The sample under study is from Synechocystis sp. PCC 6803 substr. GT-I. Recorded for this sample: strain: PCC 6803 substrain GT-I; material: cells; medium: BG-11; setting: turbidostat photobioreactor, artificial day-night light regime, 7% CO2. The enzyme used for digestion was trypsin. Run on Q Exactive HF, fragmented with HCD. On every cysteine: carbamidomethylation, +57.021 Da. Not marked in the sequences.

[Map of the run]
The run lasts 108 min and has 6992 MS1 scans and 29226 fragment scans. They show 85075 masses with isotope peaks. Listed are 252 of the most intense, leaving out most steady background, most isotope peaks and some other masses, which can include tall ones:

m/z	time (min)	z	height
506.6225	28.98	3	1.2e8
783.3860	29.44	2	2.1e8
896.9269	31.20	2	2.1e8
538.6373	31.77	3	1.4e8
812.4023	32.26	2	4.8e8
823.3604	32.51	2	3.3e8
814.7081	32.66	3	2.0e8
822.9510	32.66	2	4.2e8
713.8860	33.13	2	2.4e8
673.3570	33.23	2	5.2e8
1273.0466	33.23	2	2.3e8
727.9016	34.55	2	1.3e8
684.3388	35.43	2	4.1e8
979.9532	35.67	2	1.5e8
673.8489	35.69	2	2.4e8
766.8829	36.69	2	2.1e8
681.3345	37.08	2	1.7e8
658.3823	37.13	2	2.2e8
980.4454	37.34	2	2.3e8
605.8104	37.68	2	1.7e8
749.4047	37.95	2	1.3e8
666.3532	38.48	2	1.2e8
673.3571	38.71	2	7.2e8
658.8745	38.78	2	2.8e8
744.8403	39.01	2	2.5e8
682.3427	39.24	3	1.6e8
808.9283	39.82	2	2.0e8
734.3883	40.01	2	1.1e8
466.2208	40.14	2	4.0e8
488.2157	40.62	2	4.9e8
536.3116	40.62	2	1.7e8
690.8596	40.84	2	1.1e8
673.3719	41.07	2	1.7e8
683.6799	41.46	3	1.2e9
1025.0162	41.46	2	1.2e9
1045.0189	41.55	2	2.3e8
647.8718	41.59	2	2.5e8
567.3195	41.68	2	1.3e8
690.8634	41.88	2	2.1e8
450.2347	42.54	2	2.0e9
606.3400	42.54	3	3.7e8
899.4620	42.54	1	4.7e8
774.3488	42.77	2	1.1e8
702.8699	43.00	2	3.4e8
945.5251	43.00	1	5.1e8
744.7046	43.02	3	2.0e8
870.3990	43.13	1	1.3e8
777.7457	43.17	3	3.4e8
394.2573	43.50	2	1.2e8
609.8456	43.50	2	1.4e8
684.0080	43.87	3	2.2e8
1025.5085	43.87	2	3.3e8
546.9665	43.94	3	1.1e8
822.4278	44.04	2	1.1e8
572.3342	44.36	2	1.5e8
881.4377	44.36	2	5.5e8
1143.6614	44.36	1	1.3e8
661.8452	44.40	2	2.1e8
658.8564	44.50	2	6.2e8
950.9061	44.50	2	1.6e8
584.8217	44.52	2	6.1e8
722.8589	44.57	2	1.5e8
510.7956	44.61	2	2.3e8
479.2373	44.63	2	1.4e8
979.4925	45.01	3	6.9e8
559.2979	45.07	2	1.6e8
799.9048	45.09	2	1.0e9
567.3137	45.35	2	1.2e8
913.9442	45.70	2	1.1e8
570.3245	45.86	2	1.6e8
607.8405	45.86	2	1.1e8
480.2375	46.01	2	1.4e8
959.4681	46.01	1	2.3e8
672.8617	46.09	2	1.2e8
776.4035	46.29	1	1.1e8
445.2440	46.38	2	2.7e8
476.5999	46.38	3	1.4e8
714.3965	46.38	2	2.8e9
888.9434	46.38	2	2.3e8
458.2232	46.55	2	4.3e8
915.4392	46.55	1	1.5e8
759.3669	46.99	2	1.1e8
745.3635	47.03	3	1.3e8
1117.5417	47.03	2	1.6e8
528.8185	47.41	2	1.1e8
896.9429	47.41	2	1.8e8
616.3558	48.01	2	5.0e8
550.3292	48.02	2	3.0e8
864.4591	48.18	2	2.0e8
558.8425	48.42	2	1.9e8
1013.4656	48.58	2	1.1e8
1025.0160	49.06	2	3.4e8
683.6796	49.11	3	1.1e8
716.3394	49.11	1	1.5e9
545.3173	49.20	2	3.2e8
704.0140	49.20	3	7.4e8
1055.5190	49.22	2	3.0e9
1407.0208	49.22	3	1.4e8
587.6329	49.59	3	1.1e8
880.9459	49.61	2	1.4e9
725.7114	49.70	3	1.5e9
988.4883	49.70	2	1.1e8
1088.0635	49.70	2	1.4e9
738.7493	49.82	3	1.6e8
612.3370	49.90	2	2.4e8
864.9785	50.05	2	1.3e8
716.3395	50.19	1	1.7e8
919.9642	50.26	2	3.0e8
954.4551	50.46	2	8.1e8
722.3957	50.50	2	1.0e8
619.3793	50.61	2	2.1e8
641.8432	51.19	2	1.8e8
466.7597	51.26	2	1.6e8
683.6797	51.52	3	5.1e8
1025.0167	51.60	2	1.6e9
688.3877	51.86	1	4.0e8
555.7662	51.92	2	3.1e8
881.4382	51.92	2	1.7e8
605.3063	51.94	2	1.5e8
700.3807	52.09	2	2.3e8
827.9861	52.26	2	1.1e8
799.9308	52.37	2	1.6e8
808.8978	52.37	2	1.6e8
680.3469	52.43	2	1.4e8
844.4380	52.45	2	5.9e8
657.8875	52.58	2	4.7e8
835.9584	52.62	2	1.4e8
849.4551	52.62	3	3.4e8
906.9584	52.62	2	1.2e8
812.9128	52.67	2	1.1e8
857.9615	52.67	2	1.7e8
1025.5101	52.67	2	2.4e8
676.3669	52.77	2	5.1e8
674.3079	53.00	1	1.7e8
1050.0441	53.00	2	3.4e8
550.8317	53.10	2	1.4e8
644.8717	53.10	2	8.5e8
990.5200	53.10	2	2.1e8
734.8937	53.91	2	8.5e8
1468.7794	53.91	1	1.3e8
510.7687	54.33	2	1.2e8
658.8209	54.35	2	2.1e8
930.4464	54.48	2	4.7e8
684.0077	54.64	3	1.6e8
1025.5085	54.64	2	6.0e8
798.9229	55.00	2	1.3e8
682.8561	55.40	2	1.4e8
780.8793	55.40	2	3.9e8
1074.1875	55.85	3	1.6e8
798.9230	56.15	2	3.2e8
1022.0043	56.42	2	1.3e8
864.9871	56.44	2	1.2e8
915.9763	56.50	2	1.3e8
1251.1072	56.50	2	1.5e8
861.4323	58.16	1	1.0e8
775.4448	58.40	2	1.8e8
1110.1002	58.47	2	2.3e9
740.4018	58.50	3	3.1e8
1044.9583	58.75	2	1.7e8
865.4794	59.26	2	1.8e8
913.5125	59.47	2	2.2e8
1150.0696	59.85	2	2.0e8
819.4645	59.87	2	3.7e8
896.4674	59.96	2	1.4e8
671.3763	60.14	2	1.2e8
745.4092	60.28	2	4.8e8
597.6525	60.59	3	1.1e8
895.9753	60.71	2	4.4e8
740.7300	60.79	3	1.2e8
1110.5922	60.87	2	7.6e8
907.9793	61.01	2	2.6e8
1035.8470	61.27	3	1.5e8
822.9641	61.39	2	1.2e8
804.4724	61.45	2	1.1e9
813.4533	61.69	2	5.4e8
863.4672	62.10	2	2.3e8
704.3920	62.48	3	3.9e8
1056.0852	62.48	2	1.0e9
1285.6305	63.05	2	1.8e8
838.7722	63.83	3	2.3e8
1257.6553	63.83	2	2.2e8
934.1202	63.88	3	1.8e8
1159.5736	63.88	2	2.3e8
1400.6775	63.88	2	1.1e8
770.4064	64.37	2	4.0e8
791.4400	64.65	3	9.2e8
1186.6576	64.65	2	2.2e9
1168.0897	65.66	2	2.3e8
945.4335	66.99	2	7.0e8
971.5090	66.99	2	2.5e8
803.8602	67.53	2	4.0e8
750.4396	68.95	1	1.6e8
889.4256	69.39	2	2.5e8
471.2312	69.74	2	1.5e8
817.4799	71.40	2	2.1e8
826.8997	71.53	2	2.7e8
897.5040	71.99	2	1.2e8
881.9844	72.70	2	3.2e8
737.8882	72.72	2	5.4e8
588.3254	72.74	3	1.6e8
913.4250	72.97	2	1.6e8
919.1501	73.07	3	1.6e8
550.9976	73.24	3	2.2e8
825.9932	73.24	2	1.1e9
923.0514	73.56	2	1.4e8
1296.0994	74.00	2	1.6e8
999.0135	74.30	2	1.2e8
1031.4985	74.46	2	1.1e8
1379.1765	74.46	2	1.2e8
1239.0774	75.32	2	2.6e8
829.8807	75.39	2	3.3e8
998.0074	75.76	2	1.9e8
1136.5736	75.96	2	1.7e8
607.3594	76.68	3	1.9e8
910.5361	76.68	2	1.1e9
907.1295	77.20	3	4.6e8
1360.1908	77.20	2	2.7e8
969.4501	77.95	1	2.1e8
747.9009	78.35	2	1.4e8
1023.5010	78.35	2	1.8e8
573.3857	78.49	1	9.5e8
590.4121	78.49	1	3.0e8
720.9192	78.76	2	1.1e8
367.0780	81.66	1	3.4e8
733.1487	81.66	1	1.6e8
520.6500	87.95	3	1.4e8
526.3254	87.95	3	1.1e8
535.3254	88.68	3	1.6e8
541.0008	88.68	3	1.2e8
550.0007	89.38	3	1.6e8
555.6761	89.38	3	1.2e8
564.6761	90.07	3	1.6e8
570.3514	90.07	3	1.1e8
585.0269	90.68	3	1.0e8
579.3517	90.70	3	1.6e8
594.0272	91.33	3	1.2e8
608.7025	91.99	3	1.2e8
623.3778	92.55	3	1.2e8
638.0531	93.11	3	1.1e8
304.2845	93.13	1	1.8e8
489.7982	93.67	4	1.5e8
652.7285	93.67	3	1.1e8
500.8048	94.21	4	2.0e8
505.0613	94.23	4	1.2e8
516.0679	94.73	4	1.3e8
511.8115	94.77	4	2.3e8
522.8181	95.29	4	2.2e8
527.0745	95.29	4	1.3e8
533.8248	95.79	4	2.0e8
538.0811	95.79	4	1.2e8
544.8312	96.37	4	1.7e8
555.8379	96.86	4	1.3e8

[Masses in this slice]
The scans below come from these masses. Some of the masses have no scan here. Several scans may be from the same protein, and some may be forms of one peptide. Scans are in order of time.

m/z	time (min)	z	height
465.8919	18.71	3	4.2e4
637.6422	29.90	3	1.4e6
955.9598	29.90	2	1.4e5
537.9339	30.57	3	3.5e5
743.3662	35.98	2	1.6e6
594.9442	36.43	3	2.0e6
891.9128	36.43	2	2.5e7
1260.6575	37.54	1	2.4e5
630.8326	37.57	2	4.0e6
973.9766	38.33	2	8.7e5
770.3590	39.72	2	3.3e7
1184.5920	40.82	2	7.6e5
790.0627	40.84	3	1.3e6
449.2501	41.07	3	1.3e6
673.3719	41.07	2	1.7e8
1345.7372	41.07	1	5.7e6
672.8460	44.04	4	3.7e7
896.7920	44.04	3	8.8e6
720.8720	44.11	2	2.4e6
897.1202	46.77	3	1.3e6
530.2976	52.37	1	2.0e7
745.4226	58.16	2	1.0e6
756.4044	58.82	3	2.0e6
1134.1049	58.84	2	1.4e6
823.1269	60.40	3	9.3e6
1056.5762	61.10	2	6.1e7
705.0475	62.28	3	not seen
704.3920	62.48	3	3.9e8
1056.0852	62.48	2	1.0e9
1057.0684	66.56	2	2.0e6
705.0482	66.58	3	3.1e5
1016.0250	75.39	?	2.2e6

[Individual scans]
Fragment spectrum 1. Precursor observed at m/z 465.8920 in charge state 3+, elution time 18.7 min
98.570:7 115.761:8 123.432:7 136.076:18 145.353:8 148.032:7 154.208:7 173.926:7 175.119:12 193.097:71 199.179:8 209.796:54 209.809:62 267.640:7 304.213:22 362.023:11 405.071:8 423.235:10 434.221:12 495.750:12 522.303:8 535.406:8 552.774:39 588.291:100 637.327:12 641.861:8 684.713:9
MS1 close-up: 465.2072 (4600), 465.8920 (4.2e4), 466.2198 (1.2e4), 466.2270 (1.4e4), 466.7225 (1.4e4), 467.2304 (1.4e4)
Fragment matches: 175.119 = y1 +R; 495.750 = y8++; 552.774 = y9++ +N; 588.291 = y10++ +A; 193.097 = a2; 136.076 = Y immonium
Match: GYANSDRSQLER
Assignment confidence: highly likely
From: Phycobilisome 32.1 kDa linker polypeptide, phycocyanin-associated, rod 1 (cpcC1, P73203)

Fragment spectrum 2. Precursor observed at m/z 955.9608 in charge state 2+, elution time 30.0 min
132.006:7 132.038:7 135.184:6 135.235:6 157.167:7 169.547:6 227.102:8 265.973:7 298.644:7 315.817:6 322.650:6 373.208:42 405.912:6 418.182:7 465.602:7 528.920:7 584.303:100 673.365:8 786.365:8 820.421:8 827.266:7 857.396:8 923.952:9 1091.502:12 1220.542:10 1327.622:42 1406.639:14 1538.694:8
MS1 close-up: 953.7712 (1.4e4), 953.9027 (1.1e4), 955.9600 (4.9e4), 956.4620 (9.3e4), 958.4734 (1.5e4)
Fragment matches: 373.208 = y3 +PEK; 584.303 = y5 +PN; 786.365 = y7 +SD; 857.396 = y8 +A; 1091.502 = y10 +AY; 1220.542 = y11 +E; 1406.639 = y13 +SV; 820.421 = b7; 1327.622 = b12; 1538.694 = b14 +PN; 673.365 = b6-H2O; 227.102 = int. PE
Match: KTFQSVEAYASDPNPEK
Assignment confidence: highly likely
From: Small ribosomal subunit protein bS20 (rpsT, P73336)

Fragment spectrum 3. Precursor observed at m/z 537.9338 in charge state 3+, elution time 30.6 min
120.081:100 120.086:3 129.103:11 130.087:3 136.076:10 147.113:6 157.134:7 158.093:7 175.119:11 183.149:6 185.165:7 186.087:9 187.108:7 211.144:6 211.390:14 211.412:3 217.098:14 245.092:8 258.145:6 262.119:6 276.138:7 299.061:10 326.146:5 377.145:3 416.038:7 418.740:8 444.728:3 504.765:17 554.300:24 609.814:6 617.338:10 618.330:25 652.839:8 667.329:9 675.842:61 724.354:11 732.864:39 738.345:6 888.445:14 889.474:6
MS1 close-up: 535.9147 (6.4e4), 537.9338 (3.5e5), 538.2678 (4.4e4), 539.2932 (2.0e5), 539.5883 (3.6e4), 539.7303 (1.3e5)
Fragment matches: 175.119 = y1 +R; 418.740 = y7++; 504.765 = y9++ +GD; 554.300 = y10++ +V; 618.330 = y11++ +Q; 675.842 = y12++ +N(deam); 732.864 = y13++ +N; 262.119 = b2 +FN; 377.145 = b3 +N(deam); 158.093 = y1-NH3; 609.814 = y11-NH3++; 667.329 = y12-NH3++; 724.354 = y13-NH3++; 245.092 = b2-NH3; 258.145 = int. TVG; 120.081 = F immonium
Match: FNN(deam)QVGDRTVGFTR
Assignment confidence: almost certain
From: Phycobilisome 32.1 kDa linker polypeptide, phycocyanin-associated, rod 1 (cpcC1, P73203)

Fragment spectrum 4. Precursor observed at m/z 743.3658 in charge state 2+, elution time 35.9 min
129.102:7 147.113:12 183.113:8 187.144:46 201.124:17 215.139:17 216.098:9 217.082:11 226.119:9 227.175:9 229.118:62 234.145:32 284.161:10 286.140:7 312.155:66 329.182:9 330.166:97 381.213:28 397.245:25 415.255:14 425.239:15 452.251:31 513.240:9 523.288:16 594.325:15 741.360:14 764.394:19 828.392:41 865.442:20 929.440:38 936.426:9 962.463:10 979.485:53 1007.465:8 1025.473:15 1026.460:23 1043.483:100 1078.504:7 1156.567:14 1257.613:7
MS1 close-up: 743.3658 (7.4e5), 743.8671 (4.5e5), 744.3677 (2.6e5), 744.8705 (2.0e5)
Fragment matches: 147.113 = y1 +K; 234.145 = y2 +S; 381.213 = y3 +F; 452.251 = y4 +A; 523.288 = y5 +A; 594.325 = y6 +A; 741.360 = y7 +M(ox); 828.392 = y8 +S; 929.440 = y9 +T; 1043.483 = y10 +N; 1156.567 = y11 +I; 1257.613 = y12 +T; 229.118 = b2 +LD; 330.166 = b3 +T; 129.102 = y1-H2O; 764.394 = y8-CH4SO; 865.442 = y9-CH4SO; 979.485 = y10-CH4SO; 1025.473 = y10-H2O; 1026.460 = y10-NH3; 513.240 = y10-H2O++; 312.155 = b3-H2O; 425.239 = b4-H2O; 201.124 = a2; 187.144 = int. TI-CO; 215.139 = int. TI; 216.098 = int. NT; 217.082 = int. DT; 329.182 = int. TIN
Match: LDTINTSM(ox)AAAFSK
Assignment confidence: almost certain
From: Small ribosomal subunit protein bS20 (rpsT, P73336)

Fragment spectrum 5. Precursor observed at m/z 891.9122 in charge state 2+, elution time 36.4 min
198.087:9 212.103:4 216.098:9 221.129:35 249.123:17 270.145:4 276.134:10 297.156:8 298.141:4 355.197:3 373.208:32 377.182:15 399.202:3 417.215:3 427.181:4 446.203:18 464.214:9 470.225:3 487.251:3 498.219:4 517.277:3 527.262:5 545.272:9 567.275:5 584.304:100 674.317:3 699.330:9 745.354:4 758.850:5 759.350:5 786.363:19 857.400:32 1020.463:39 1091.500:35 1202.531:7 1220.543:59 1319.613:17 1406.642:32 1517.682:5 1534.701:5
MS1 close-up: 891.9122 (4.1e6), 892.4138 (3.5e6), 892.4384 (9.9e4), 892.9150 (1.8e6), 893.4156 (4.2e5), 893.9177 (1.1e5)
Against scan 2, this peptide measures about 128.10 Da lighter. Recurring here: scan 2's y3, y5, y7, y8, y10, y11 and y13.
Fragment matches: 373.208 = y3 +PEK; 487.251 = y4 +N; 584.304 = y5 +P; 699.330 = y6 +D; 786.363 = y7 +S; 857.400 = y8 +A; 1020.463 = y9 +Y; 1091.500 = y10 +A; 1220.543 = y11 +E; 1319.613 = y12 +V; 1406.642 = y13 +S; 1534.701 = y14 +Q; 249.123 = b2 +TF; 377.182 = b3 +Q; 464.214 = b4 +S; 355.197 = y3-H2O; 470.225 = y4-NH3; 567.275 = y5-NH3; 1202.531 = y11-H2O; 1517.682 = y14-NH3; 758.850 = y14-H2O++; 446.203 = b4-H2O; 545.272 = b5-H2O; 674.317 = b6-H2O; 745.354 = b7-H2O; 221.129 = a2; 198.087 = int. QS-H2O; 212.103 = int. PN; 216.098 = int. QS; 276.134 = int. FQ; 759.350 = y14-H2O++ isotope
Match: TFQSVEAYASDPNPEK
Assignment confidence: almost certain
From: Small ribosomal subunit protein bS20 (rpsT, P73336)

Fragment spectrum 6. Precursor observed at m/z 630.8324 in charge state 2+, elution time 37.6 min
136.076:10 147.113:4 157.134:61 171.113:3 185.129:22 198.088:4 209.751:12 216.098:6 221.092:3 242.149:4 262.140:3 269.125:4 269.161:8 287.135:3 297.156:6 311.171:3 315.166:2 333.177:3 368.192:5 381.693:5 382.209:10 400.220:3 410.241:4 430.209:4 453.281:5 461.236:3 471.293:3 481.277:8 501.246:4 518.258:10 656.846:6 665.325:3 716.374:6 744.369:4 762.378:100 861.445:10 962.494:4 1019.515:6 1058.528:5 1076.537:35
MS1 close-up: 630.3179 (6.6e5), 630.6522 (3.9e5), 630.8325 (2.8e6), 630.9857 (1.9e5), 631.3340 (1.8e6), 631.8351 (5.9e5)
Fragment matches: 147.113 = y1 +K; 262.140 = y2 +S(fo); 333.177 = y3 +A; 461.236 = y4 +Q; 518.258 = y5 +G; 665.325 = y6 +F; 762.378 = y7 +P; 381.693 = y7++; 861.445 = y8 +V; 962.494 = y9 +T; 1019.515 = y10 +G; 1076.537 = y11 +G; 185.129 = b2 +AL; 242.149 = b3 +G; 400.220 = b5 +GT; 315.166 = y3-H2O; 744.369 = y7-H2O; 1058.528 = y11-H2O; 382.209 = b5-H2O; 481.277 = b6-H2O; 157.134 = a2; 171.113 = int. LG; 198.088 = int. GGT-H2O; 216.098 = int. GGT; 430.209 = int. PFGQ; 501.246 = int. PFGQA
Match: ALGGTVPFGQAS(fo)K
Assignment confidence: highly likely
From: Phycobilisome 32.1 kDa linker polypeptide, phycocyanin-associated, rod 1 (cpcC1, P73203)

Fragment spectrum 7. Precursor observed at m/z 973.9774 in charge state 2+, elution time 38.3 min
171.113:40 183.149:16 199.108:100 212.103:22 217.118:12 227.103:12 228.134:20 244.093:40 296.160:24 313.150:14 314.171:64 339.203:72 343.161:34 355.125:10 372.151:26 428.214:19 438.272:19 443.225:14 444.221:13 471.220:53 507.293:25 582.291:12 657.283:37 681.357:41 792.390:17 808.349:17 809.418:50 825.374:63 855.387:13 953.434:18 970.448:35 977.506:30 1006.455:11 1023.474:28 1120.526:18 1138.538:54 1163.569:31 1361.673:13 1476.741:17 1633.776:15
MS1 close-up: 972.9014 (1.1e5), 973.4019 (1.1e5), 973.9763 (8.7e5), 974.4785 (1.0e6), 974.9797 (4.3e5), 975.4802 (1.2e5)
Fragment matches: 217.118 = y2 +TP; 314.171 = y3 +P; 428.214 = y4 +N; 970.448 = y10; 1138.538 = y12 +PA; 1476.741 = y15 +PIQ; 228.134 = b2 +VQ; 343.161 = b3 +D; 471.220 = b5 +GA; 681.357 = b7 +PI; 809.418 = b8 +Q; 977.506 = b10 +PA; 1361.673 = b14; 1633.776 = b17 +SAN; 199.108 = y2-H2O; 296.160 = y3-H2O; 855.387 = y9-H2O; 1023.474 = y11-H2O; 1120.526 = y12-H2O; 792.390 = b8-NH3; 443.225 = a5; 212.103 = int. NP; 244.093 = int. QD; 313.150 = int. NPT; 339.203 = int. PIQ; 372.151 = int. QDGA; 507.293 = int. PIQPA
Match: VQDGAPIQPAPTEGSANPTP
Assignment confidence: almost certain
From: Sll1053 protein (sll1053, P72647)

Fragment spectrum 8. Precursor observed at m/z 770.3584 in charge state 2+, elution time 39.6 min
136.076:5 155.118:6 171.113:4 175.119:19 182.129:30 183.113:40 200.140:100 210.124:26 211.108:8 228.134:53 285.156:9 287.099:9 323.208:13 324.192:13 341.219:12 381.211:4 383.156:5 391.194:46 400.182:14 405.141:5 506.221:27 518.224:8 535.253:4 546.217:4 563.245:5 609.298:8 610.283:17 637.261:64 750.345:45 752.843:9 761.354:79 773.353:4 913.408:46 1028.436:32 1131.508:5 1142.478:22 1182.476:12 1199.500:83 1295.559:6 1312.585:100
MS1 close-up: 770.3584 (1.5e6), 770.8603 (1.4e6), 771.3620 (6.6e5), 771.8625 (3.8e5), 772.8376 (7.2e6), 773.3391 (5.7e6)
Fragment matches: 175.119 = y1 +R; 391.194 = y3 +SE; 506.221 = y4 +D; 637.261 = y5 +M; 750.345 = y6 +I; 913.408 = y7 +Y; 1028.436 = y8 +D; 1142.478 = y9 +N; 1199.500 = y10 +G; 1312.585 = y11 +L; 228.134 = b2 +QV; 341.219 = b3 +L; 1182.476 = y10-NH3; 1295.559 = y11-NH3; 210.124 = b2-H2O; 211.108 = b2-NH3; 323.208 = b3-H2O; 324.192 = b3-NH3; 381.211 = b4-NH3; 609.298 = b6-H2O; 610.283 = b6-NH3; 773.353 = b7-NH3; 1131.508 = b10-H2O; 200.140 = a2; 761.354 = p-H2O++; 171.113 = int. LG; 285.156 = int. LGN; 287.099 = int. GND; 400.182 = int. LGND; 136.076 = Y immonium
Match: QVLGNDYIMDSER
Assignment confidence: almost certain
From: Phycobilisome 32.1 kDa linker polypeptide, phycocyanin-associated, rod 1 (cpcC1, P73203)

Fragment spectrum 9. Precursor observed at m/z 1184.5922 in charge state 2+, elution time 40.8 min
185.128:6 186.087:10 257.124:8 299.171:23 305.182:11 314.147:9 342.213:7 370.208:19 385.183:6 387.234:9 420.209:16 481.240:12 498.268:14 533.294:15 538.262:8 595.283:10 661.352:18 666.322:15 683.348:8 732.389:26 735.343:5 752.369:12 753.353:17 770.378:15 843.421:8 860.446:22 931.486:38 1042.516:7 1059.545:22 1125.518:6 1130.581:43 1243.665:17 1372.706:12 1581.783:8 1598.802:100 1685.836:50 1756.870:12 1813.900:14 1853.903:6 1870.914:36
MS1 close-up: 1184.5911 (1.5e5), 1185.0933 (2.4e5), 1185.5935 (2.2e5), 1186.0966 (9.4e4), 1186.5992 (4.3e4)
Fragment matches: 305.182 = y3 +SAK; 420.209 = y4 +D; 533.294 = y5 +L; 661.352 = y6 +Q; 732.389 = y7 +A; 860.446 = y8 +Q; 931.486 = y9 +A; 1059.545 = y10 +Q; 1130.581 = y11 +A; 1243.665 = y12 +I; 1372.706 = y13 +E; 1598.802 = y15 +PE; 1685.836 = y16 +S; 843.421 = y16++; 1756.870 = y17 +A; 1813.900 = y18 +G; 1870.914 = y19 +G; 185.128 = b2 +LA; 299.171 = b3 +N; 370.208 = b4 +A; 498.268 = b5 +Q; 683.348 = b8 +GGA; 770.378 = b9 +S; 1125.518 = b12 +PEE; 1042.516 = y10-NH3; 1581.783 = y15-NH3; 1853.903 = y19-NH3; 481.240 = b5-NH3; 538.262 = b6-NH3; 595.283 = b7-NH3; 666.322 = b8-NH3; 752.369 = b9-H2O; 753.353 = b9-NH3; 342.213 = a4; 186.087 = int. AN; 257.124 = int. ANA; 314.147 = int. NAQ; 385.183 = int. ANAQ
Match: LANAQGGASPEEIAQAQAQLDSAK
Assignment confidence: almost certain
From: Sll1053 protein (sll1053, P72647)

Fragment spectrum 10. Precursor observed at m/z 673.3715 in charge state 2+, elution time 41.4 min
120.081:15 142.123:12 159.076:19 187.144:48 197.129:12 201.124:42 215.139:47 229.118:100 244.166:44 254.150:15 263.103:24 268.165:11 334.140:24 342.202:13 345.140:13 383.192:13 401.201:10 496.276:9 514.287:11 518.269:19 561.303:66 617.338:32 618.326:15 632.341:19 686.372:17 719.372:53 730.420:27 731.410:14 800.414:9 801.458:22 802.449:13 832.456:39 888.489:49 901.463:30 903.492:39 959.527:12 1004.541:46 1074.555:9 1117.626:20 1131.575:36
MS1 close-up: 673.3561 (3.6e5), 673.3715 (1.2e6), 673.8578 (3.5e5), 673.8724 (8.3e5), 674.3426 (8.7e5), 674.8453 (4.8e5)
Fragment matches: 244.166 = y2 +PK; 561.303 = y5 +PGY; 632.341 = y6 +A; 719.372 = y7 +S; 832.456 = y8 +I; 903.492 = y9 +A; 1004.541 = y10 +T; 1117.626 = y11 +I; 229.118 = b2 +VE; 342.202 = b3 +I; 514.287 = b5 +TA; 496.276 = b5-H2O; 201.124 = a2; 159.076 = int. SA; 187.144 = int. IT-CO; 197.129 = int. IT-H2O; 215.139 = int. IT
Match: VEITAISAPGYPK
Assignment confidence: almost certain
From: Phycobilisome 32.1 kDa linker polypeptide, phycocyanin-associated, rod 1 (cpcC1, P73203)
Looks chimeric with: FDAITNPAELEK (2+), giving 263.103 = b2; 334.140 = b3; 686.372 = y6; 800.414 = y7; 901.463 = y8

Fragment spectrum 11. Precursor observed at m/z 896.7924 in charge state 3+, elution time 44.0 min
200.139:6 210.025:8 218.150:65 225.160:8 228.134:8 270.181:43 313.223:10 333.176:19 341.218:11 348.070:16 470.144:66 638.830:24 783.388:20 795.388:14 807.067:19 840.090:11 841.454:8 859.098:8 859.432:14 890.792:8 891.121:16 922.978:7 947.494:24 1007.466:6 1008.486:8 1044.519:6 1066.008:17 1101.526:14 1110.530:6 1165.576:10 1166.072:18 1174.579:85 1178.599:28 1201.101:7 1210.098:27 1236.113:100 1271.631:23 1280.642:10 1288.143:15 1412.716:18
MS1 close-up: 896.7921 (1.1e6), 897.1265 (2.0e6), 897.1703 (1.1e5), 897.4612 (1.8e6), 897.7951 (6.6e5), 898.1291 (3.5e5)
Fragment matches: 218.150 = y2 +AK; 333.176 = y3 +D; 795.388 = y7; 1007.466 = y9 +PD; 638.830 = y11++ +LR; 922.978 = y16++; 1044.519 = y18++ +NE; 1174.579 = y20++ +PY; 1210.098 = y21++ +A; 807.067 = y21+++; 840.090 = y22+++ +V; 1288.143 = y23++ +G; 859.098 = y23+++; 270.181 = b3 +LGV; 341.218 = b4 +A; 1412.716 = b13; 841.454 = b15++ +LR; 947.494 = b17++ +PD; 1178.599 = b21++; 1236.113 = b22++ +D; 1271.631 = b23++ +A; 200.139 = y2-H2O; 1165.576 = y20-H2O++; 1166.072 = y20-NH3++; 1201.101 = y21-H2O++; 313.223 = a4; 890.792 = p-H2O+++; 891.121 = p-NH3+++; 228.134 = int. GVA; 859.432 = y23+++ isotope
Match: LGVAPYNESRPVELRPDFSLDDAK
Assignment confidence: highly likely
From: Phycobilisome 32.1 kDa linker polypeptide, phycocyanin-associated, rod 1 (cpcC1, P73203)

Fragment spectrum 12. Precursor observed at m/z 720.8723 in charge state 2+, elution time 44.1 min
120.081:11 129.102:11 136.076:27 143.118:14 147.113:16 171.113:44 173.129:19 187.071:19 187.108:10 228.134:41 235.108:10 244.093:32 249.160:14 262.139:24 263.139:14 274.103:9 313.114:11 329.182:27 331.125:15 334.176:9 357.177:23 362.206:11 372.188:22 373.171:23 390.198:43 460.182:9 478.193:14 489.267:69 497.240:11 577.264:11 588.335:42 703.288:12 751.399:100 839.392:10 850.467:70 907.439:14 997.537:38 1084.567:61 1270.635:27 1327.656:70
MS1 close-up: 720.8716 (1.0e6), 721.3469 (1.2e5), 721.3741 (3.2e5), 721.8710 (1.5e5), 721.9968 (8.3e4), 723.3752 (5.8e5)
Fragment matches: 147.113 = y1 +K; 262.139 = y2 +D; 390.198 = y3 +Q; 489.267 = y4 +V; 588.335 = y5 +V; 751.399 = y6 +Y; 850.467 = y7 +V; 997.537 = y8 +F; 1084.567 = y9 +S; 1270.635 = y11 +GE; 1327.656 = y12 +G; 171.113 = b2 +IG; 228.134 = b3 +G; 357.177 = b4 +E; 129.102 = y1-H2O; 372.188 = y3-H2O; 373.171 = y3-NH3; 143.118 = a2; 329.182 = a4; 187.071 = int. GE; 235.108 = int. SF; 244.093 = int. QD; 263.139 = int. VY; 274.103 = int. GES; 331.125 = int. GGES; 334.176 = int. SFV; 362.206 = int. VYV; 497.240 = int. SFVY; 120.081 = F immonium; 136.076 = Y immonium
Match: IGGESFVYVVQDK
Assignment confidence: almost certain
From: Sll1053 protein (sll1053, P72647)

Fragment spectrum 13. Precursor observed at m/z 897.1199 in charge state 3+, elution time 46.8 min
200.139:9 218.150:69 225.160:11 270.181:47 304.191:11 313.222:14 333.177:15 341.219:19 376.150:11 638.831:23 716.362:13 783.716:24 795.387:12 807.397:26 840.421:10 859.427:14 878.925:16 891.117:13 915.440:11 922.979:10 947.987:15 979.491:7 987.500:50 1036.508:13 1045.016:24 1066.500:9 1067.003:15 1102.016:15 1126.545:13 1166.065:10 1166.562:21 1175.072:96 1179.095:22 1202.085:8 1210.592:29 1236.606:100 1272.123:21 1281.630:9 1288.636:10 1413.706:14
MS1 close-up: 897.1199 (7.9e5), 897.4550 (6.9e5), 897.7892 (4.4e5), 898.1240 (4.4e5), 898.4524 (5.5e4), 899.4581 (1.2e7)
Against scan 11, the neutral mass is about 0.98 Da heavier. Shared peaks include scan 11's b3, b4, y2, y3, y7, y11++ and y16++. Moved by the same mass, divided by the ion's charge: that scan's b13 to 1413.706, b17++ to 947.987, b21++ to 1179.095, b22++ to 1236.606, b23++ to 1272.123.
Fragment matches: 218.150 = y2 +AK; 333.177 = y3 +D; 795.387 = y7; 638.831 = y11++; 922.979 = y16++; 987.500 = y17++ +E; 1045.016 = y18++ +N(deam); 1126.545 = y19++ +Y; 1175.072 = y20++ +P; 1210.592 = y21++ +A; 807.397 = y21+++; 840.421 = y22+++ +V; 1288.636 = y23++ +G; 859.427 = y23+++; 270.181 = b3 +LGV; 341.219 = b4 +A; 716.362 = b7 +PYN(deam); 1413.706 = b13; 947.987 = b17++; 1179.095 = b21++; 1236.606 = b22++ +D; 1272.123 = b23++ +A; 200.139 = y2-H2O; 1036.508 = y18-NH3++; 1166.065 = y20-H2O++; 1166.562 = y20-NH3++; 1202.085 = y21-NH3++; 313.222 = a4; 891.117 = p-H2O+++; 376.150 = int. PYN(deam)
Match: LGVAPYN(deam)ESRPVELRPDFSLDDAK
Assignment confidence: almost certain
From: Phycobilisome 32.1 kDa linker polypeptide, phycocyanin-associated, rod 1 (cpcC1, P73203)

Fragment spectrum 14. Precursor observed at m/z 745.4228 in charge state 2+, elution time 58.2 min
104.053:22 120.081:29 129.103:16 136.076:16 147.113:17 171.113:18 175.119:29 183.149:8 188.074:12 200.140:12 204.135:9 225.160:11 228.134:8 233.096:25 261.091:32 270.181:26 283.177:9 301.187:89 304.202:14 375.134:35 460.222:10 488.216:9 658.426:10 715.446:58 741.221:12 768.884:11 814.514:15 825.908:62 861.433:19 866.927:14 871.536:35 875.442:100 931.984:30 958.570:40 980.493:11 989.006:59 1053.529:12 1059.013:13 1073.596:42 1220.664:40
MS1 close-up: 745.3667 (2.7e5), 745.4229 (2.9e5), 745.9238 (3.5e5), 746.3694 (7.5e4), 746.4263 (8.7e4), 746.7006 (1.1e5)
Fragment matches: 175.119 = y1 +R; 658.426 = y6; 715.446 = y7 +G; 814.514 = y8 +V; 871.536 = y9 +G; 958.570 = y10 +S; 1073.596 = y11 +D; 1220.664 = y12 +F; 171.113 = b2 +IG; 270.181 = b3 +V; 228.134 = int. GGL; 120.081 = F immonium
Match: IGVFDSGVGGLTVLR
Assignment confidence: almost certain
From: Glutamate racemase (murI, P73737)

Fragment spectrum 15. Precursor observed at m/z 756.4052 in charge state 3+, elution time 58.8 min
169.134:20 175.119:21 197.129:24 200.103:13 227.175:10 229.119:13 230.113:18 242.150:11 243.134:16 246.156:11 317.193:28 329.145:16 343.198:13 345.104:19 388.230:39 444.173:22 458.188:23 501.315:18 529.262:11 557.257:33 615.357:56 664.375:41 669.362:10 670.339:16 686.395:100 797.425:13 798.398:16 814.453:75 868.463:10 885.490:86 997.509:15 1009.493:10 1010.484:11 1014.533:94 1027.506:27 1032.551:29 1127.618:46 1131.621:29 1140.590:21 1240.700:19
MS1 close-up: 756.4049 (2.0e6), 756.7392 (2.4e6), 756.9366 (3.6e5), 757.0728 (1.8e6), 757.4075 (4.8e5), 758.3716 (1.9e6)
Fragment matches: 175.119 = y1 +R; 246.156 = y2 +A; 317.193 = y3 +A; 388.230 = y4 +A; 501.315 = y5 +L; 615.357 = y6 +N; 686.395 = y7 +A; 814.453 = y8 +Q; 885.490 = y9 +A; 1014.533 = y10 +E; 1127.618 = y11 +L; 1240.700 = y12 +L; 229.119 = b2 +ID; 458.188 = b4 +ND; 557.257 = b5 +V; 670.339 = b6 +L; 798.398 = b7 +Q; 1027.506 = b9 +TQ; 1140.590 = b10 +L; 669.362 = y7-NH3; 797.425 = y8-NH3; 868.463 = y9-NH3; 997.509 = y10-NH3; 1009.493 = b9-H2O; 1010.484 = b9-NH3; 529.262 = a5; 200.103 = int. AQ; 227.175 = int. LL; 230.113 = int. QT; 242.150 = int. LQ; 243.134 = int. LE; 329.145 = int. NDV; 343.198 = int. LQT; 345.104 = int. DND; 444.173 = int. DNDV
Match: IDNDVLQTQLLEAQANLAAAR
Assignment confidence: almost certain
From: Sll1053 protein (sll1053, P72647)

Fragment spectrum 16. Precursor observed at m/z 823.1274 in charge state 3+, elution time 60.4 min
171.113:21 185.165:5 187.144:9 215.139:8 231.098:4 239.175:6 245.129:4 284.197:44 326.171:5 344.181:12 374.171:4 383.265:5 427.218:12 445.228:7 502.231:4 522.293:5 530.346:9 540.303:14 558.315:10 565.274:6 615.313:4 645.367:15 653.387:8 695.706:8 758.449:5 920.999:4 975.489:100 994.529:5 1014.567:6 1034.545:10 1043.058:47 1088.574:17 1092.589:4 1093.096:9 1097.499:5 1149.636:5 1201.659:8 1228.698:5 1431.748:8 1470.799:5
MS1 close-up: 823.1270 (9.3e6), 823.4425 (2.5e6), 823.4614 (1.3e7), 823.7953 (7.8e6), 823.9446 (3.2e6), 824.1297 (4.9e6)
Fragment matches: 530.346 = y5; 645.367 = y6 +N(deam); 758.449 = y7 +I; 1014.567 = y9 +QQ; 1228.698 = y11 +TL; 1470.799 = y13 +NQ; 920.999 = y16++ +EQL; 994.529 = y17++ +F; 1043.058 = y18++ +P; 1092.589 = y19++ +V; 171.113 = b2 +AV; 284.197 = b3 +I; 383.265 = b4 +V; 1034.545 = y18-NH3++; 374.171 = int. PFE; 502.231 = int. PFEQ; 615.313 = int. PFEQL; 1093.096 = y19++ isotope
Match: AVIVPFEQLNQTLQQIN(deam)RLGGK
Assignment confidence: almost certain
From: Phycobilisome 32.1 kDa linker polypeptide, phycocyanin-associated, rod 1 (cpcC1, P73203)

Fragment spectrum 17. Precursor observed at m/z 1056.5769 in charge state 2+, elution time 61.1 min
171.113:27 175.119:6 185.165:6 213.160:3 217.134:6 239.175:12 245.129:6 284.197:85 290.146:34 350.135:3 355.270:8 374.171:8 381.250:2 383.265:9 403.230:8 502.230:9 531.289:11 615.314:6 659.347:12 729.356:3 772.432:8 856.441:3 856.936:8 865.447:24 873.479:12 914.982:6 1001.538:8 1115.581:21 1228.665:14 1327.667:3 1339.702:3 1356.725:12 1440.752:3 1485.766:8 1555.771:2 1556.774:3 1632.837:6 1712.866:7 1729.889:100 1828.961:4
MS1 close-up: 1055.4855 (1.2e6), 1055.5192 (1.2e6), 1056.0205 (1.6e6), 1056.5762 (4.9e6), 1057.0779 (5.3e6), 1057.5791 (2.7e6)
Relative to scan 16, this peptide measures about 355.22 Da lighter. Recurring here: scan 16's b2, b3 and b4. Moved by the same mass: that scan's y5 to 175.119 (y1 here), y6 to 290.146 (y2 here), y7 to 403.230 (y3 here), y9 to 659.347 (y5 here), y11 to 873.479 (y7 here).
Fragment matches: 175.119 = y1 +R; 290.146 = y2 +N(deam); 403.230 = y3 +I; 531.289 = y4 +Q; 659.347 = y5 +Q; 772.432 = y6 +L; 873.479 = y7 +T; 1001.538 = y8 +Q; 1115.581 = y9 +N; 1228.665 = y10 +L; 1356.725 = y11 +Q; 1485.766 = y12 +E; 1632.837 = y13 +F; 1729.889 = y14 +P; 865.447 = y14++; 1828.961 = y15 +V; 914.982 = y15++; 171.113 = b2 +AV; 284.197 = b3 +I; 383.265 = b4 +V; 1339.702 = y11-NH3; 1712.866 = y14-NH3; 856.936 = y14-NH3++; 355.270 = a4; 185.165 = int. VI-CO; 213.160 = int. VI; 217.134 = int. PF-CO; 245.129 = int. PF; 374.171 = int. PFE; 502.230 = int. PFEQ; 615.314 = int. PFEQL; 729.356 = int. PFEQLN
Match: AVIVPFEQLNQTLQQIN(deam)R
Assignment confidence: almost certain
From: Phycobilisome 32.1 kDa linker polypeptide, phycocyanin-associated, rod 1 (cpcC1, P73203)

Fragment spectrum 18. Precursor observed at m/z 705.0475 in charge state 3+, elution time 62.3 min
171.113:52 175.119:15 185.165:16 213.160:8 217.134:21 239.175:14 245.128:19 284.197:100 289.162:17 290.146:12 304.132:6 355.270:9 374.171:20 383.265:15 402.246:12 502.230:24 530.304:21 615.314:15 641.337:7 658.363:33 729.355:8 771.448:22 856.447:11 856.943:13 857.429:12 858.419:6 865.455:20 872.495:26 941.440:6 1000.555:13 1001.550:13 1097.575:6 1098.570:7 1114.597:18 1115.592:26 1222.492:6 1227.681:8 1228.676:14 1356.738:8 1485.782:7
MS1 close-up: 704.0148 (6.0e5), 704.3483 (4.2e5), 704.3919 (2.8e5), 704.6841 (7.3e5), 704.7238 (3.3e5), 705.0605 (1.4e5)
Fragment matches: 175.119 = y1 +R; 289.162 = y2 +N; 402.246 = y3 +I; 530.304 = y4 +Q; 658.363 = y5 +Q; 771.448 = y6 +L; 872.495 = y7 +T; 1000.555 = y8 +Q; 1114.597 = y9 +N; 1227.681 = y10 +L; 865.455 = y14++; 171.113 = b2 +AV; 284.197 = b3 +I; 383.265 = b4 +V; 641.337 = y5-NH3; 1097.575 = y9-NH3; 856.447 = y14-H2O++; 355.270 = a4; 185.165 = int. VI-CO; 213.160 = int. VI; 217.134 = int. PF-CO; 245.128 = int. PF; 374.171 = int. PFE; 856.943 = y14-H2O++ isotope; 1001.550 = y8 isotope; 1098.570 = y9-NH3 isotope; 1115.592 = y9 isotope; 1228.676 = y10 isotope
Match: AVIVPFEQ(deam)LNQTLQQINR with an M+1 precursor
Assignment confidence: about even
Not ruled out: AVIVPFEQ(deam)LN(deam)QTLQQINR - less likely
From: Phycobilisome 32.1 kDa linker polypeptide, phycocyanin-associated, rod 1 (cpcC1, P73203)

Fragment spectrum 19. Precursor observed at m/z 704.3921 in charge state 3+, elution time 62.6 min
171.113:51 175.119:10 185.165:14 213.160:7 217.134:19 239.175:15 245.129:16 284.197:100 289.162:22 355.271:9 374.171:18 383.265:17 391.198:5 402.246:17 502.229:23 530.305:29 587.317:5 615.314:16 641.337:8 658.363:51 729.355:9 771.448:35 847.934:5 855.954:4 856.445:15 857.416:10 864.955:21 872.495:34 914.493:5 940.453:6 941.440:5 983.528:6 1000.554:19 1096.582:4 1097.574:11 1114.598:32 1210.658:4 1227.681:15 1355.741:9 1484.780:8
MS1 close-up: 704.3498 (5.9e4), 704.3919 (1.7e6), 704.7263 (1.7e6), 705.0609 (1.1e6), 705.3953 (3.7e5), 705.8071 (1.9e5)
Against scan 17, the neutral mass is about 0.98 Da lighter. The peaks in common include scan 17's b2, b3, b4 and y1. Moved by the same mass: scan 17's y2 to 289.162, y3 to 402.246, y4 to 530.305, y5 to 658.363, y6 to 771.448.
Fragment matches: 175.119 = y1 +R; 289.162 = y2 +N; 402.246 = y3 +I; 530.305 = y4 +Q; 658.363 = y5 +Q; 771.448 = y6 +L; 872.495 = y7 +T; 1000.554 = y8 +Q; 1114.598 = y9 +N; 1227.681 = y10 +L; 1355.741 = y11 +Q; 1484.780 = y12 +E; 864.955 = y14++ +PF; 914.493 = y15++ +V; 171.113 = b2 +AV; 284.197 = b3 +I; 383.265 = b4 +V; 641.337 = y5-NH3; 983.528 = y8-NH3; 1096.582 = y9-H2O; 1097.574 = y9-NH3; 1210.658 = y10-NH3; 855.954 = y14-H2O++; 856.445 = y14-NH3++; 355.271 = a4; 185.165 = int. VI-CO; 213.160 = int. VI; 217.134 = int. PF-CO; 245.129 = int. PF; 374.171 = int. PFE; 502.229 = int. PFEQ; 615.314 = int. PFEQL; 729.355 = int. PFEQLN
Match: AVIVPFEQLNQTLQQINR
Assignment confidence: almost certain
From: Phycobilisome 32.1 kDa linker polypeptide, phycocyanin-associated, rod 1 (cpcC1, P73203)

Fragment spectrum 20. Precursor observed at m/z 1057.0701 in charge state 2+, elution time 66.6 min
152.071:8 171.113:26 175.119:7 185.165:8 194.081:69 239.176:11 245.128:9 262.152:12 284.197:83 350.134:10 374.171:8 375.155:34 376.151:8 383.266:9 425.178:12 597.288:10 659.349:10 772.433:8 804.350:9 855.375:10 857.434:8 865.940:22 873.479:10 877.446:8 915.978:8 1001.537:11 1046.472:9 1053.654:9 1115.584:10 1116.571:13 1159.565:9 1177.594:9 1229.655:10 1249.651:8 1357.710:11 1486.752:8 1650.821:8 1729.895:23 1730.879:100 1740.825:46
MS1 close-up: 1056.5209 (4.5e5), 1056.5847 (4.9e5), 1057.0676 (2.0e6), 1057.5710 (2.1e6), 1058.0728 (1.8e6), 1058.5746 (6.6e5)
Relative to scan 17, the neutral mass is about 0.99 Da heavier. The peaks in common include that scan's b2, b3, b4, y1, y5, y6, y7 and y8. Moved by the same mass: that scan's y9 to 1116.571, y10 to 1229.655, y11 to 1357.710, y12 to 1486.752, y14 to 1730.879.
Fragment matches: 175.119 = y1 +R; 659.349 = y5; 772.433 = y6 +L; 873.479 = y7 +T; 1001.537 = y8 +Q; 1116.571 = y9 +N(deam); 1229.655 = y10 +L; 1357.710 = y11 +Q; 1486.752 = y12 +E; 1730.879 = y14 +PF; 865.940 = y14++; 171.113 = b2 +AV; 284.197 = b3 +I; 383.266 = b4 +V; 857.434 = y14-NH3++; 245.128 = int. PF; 374.171 = int. PFE
Match: AVIVPFEQLN(deam)QTLQQIN(deam)R
Assignment confidence: about even
Not ruled out: AVIVPFEQLN(deam)QTLQQ(deam)INR - less likely; AVIVPFEQLN(deam)QTLQ(deam)QINR - less likely
From: Phycobilisome 32.1 kDa linker polypeptide, phycocyanin-associated, rod 1 (cpcC1, P73203)

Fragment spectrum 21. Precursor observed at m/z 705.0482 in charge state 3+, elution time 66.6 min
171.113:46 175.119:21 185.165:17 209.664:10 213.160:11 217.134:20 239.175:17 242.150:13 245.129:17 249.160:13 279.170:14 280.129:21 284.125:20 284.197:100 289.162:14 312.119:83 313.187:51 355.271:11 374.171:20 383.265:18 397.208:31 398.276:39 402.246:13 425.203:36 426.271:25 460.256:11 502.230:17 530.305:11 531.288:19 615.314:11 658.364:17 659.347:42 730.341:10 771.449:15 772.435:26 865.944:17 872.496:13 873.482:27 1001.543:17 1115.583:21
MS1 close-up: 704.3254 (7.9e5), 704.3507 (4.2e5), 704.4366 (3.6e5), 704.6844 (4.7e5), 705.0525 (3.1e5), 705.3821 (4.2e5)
Fragment matches: 175.119 = y1 +R; 289.162 = y2 +N; 402.246 = y3 +I; 530.305 = y4 +Q; 659.347 = y5 +Q(deam); 772.435 = y6 +L; 873.482 = y7 +T; 1001.543 = y8 +Q; 1115.583 = y9 +N; 865.944 = y14++; 171.113 = b2 +AV; 284.197 = b3 +I; 383.265 = b4 +V; 355.271 = a4; 374.171 = int. PFE; 730.341 = int. PFEQ(deam)LN
Match: AVIVPFEQ(deam)LNQTLQ(deam)QINR
Assignment confidence: less likely
Not ruled out: AVIVPFEQ(deam)LNQTLQQ(deam)INR - less likely; AVIVPFEQ(deam)LNQ(deam)TLQQINR - less likely; AVIVPFEQ(deam)LN(deam)QTLQQINR - less likely
From: Phycobilisome 32.1 kDa linker polypeptide, phycocyanin-associated, rod 1 (cpcC1, P73203)

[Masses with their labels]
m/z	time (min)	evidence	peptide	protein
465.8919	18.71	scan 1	GYANSDRSQLER	cpcC1
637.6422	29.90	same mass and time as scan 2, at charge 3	KTFQSVEAYASDPNPEK	rpsT
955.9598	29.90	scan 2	KTFQSVEAYASDPNPEK	rpsT
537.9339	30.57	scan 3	FNN(deam)QVGDRTVGFTR	cpcC1
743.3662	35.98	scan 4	LDTINTSM(ox)AAAFSK	rpsT
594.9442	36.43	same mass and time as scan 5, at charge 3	TFQSVEAYASDPNPEK	rpsT
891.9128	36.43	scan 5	TFQSVEAYASDPNPEK	rpsT
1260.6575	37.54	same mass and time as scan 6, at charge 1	ALGGTVPFGQAS(fo)K	cpcC1
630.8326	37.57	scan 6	ALGGTVPFGQAS(fo)K	cpcC1
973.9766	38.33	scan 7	VQDGAPIQPAPTEGSANPTP	Sll1053 protein (P72647)
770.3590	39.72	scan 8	QVLGNDYIMDSER	cpcC1
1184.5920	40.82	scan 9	LANAQGGASPEEIAQAQAQLDSAK	Sll1053 protein (P72647)
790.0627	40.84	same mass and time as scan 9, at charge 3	LANAQGGASPEEIAQAQAQLDSAK	Sll1053 protein (P72647)
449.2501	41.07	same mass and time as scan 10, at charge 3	VEITAISAPGYPK	cpcC1
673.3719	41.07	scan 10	VEITAISAPGYPK	cpcC1
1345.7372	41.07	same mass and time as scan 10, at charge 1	VEITAISAPGYPK	cpcC1
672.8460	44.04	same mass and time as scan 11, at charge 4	LGVAPYNESRPVELRPDFSLDDAK	cpcC1
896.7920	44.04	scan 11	LGVAPYNESRPVELRPDFSLDDAK	cpcC1
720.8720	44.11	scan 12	IGGESFVYVVQDK	Sll1053 protein (P72647)
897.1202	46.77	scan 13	LGVAPYN(deam)ESRPVELRPDFSLDDAK	cpcC1
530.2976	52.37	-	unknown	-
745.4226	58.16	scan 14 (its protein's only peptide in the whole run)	IGVFDSGVGGLTVLR	murI (rests on one peptide)
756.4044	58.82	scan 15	IDNDVLQTQLLEAQANLAAAR	Sll1053 protein (P72647)
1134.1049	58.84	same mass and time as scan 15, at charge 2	IDNDVLQTQLLEAQANLAAAR	Sll1053 protein (P72647)
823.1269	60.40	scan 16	AVIVPFEQLNQTLQQIN(deam)RLGGK	cpcC1
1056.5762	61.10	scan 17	AVIVPFEQLNQTLQQIN(deam)R	cpcC1
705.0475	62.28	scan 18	AVIVPFEQ(deam)LNQTLQQINR with an M+1 precursor (modification uncertain)	cpcC1
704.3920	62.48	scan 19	AVIVPFEQLNQTLQQINR	cpcC1
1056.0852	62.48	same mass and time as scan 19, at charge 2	AVIVPFEQLNQTLQQINR	cpcC1
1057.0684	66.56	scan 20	AVIVPFEQLN(deam)QTLQQIN(deam)R (site uncertain)	cpcC1
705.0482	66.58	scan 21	AVIVPFEQ(deam)LNQTLQ(deam)QINR (site uncertain)	cpcC1
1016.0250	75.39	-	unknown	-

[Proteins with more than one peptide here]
- Scans 1, 3, 6, 8, 10, 11, 13, 16, 17, 18, 19, 20 and 21: 8 peptides of Phycobilisome 32.1 kDa linker polypeptide, phycocyanin-associated, rod 1 (cpcC1, P73203). These scans cover residues 10-33, 42-54, 153-166, 173-184, 225-237, 241-253 and 260-281 of its 291 residues.
- Scans 2, 4 and 5: 3 peptides of Small ribosomal subunit protein bS20 (rpsT, P73336). These scans cover residues 34-64 of its 97 residues.
- Scans 7, 9, 12 and 15: 4 peptides of Sll1053 protein (sll1053, P72647). These scans cover residues 135-155, 184-207, 442-454 and 501-520 of its 520 residues.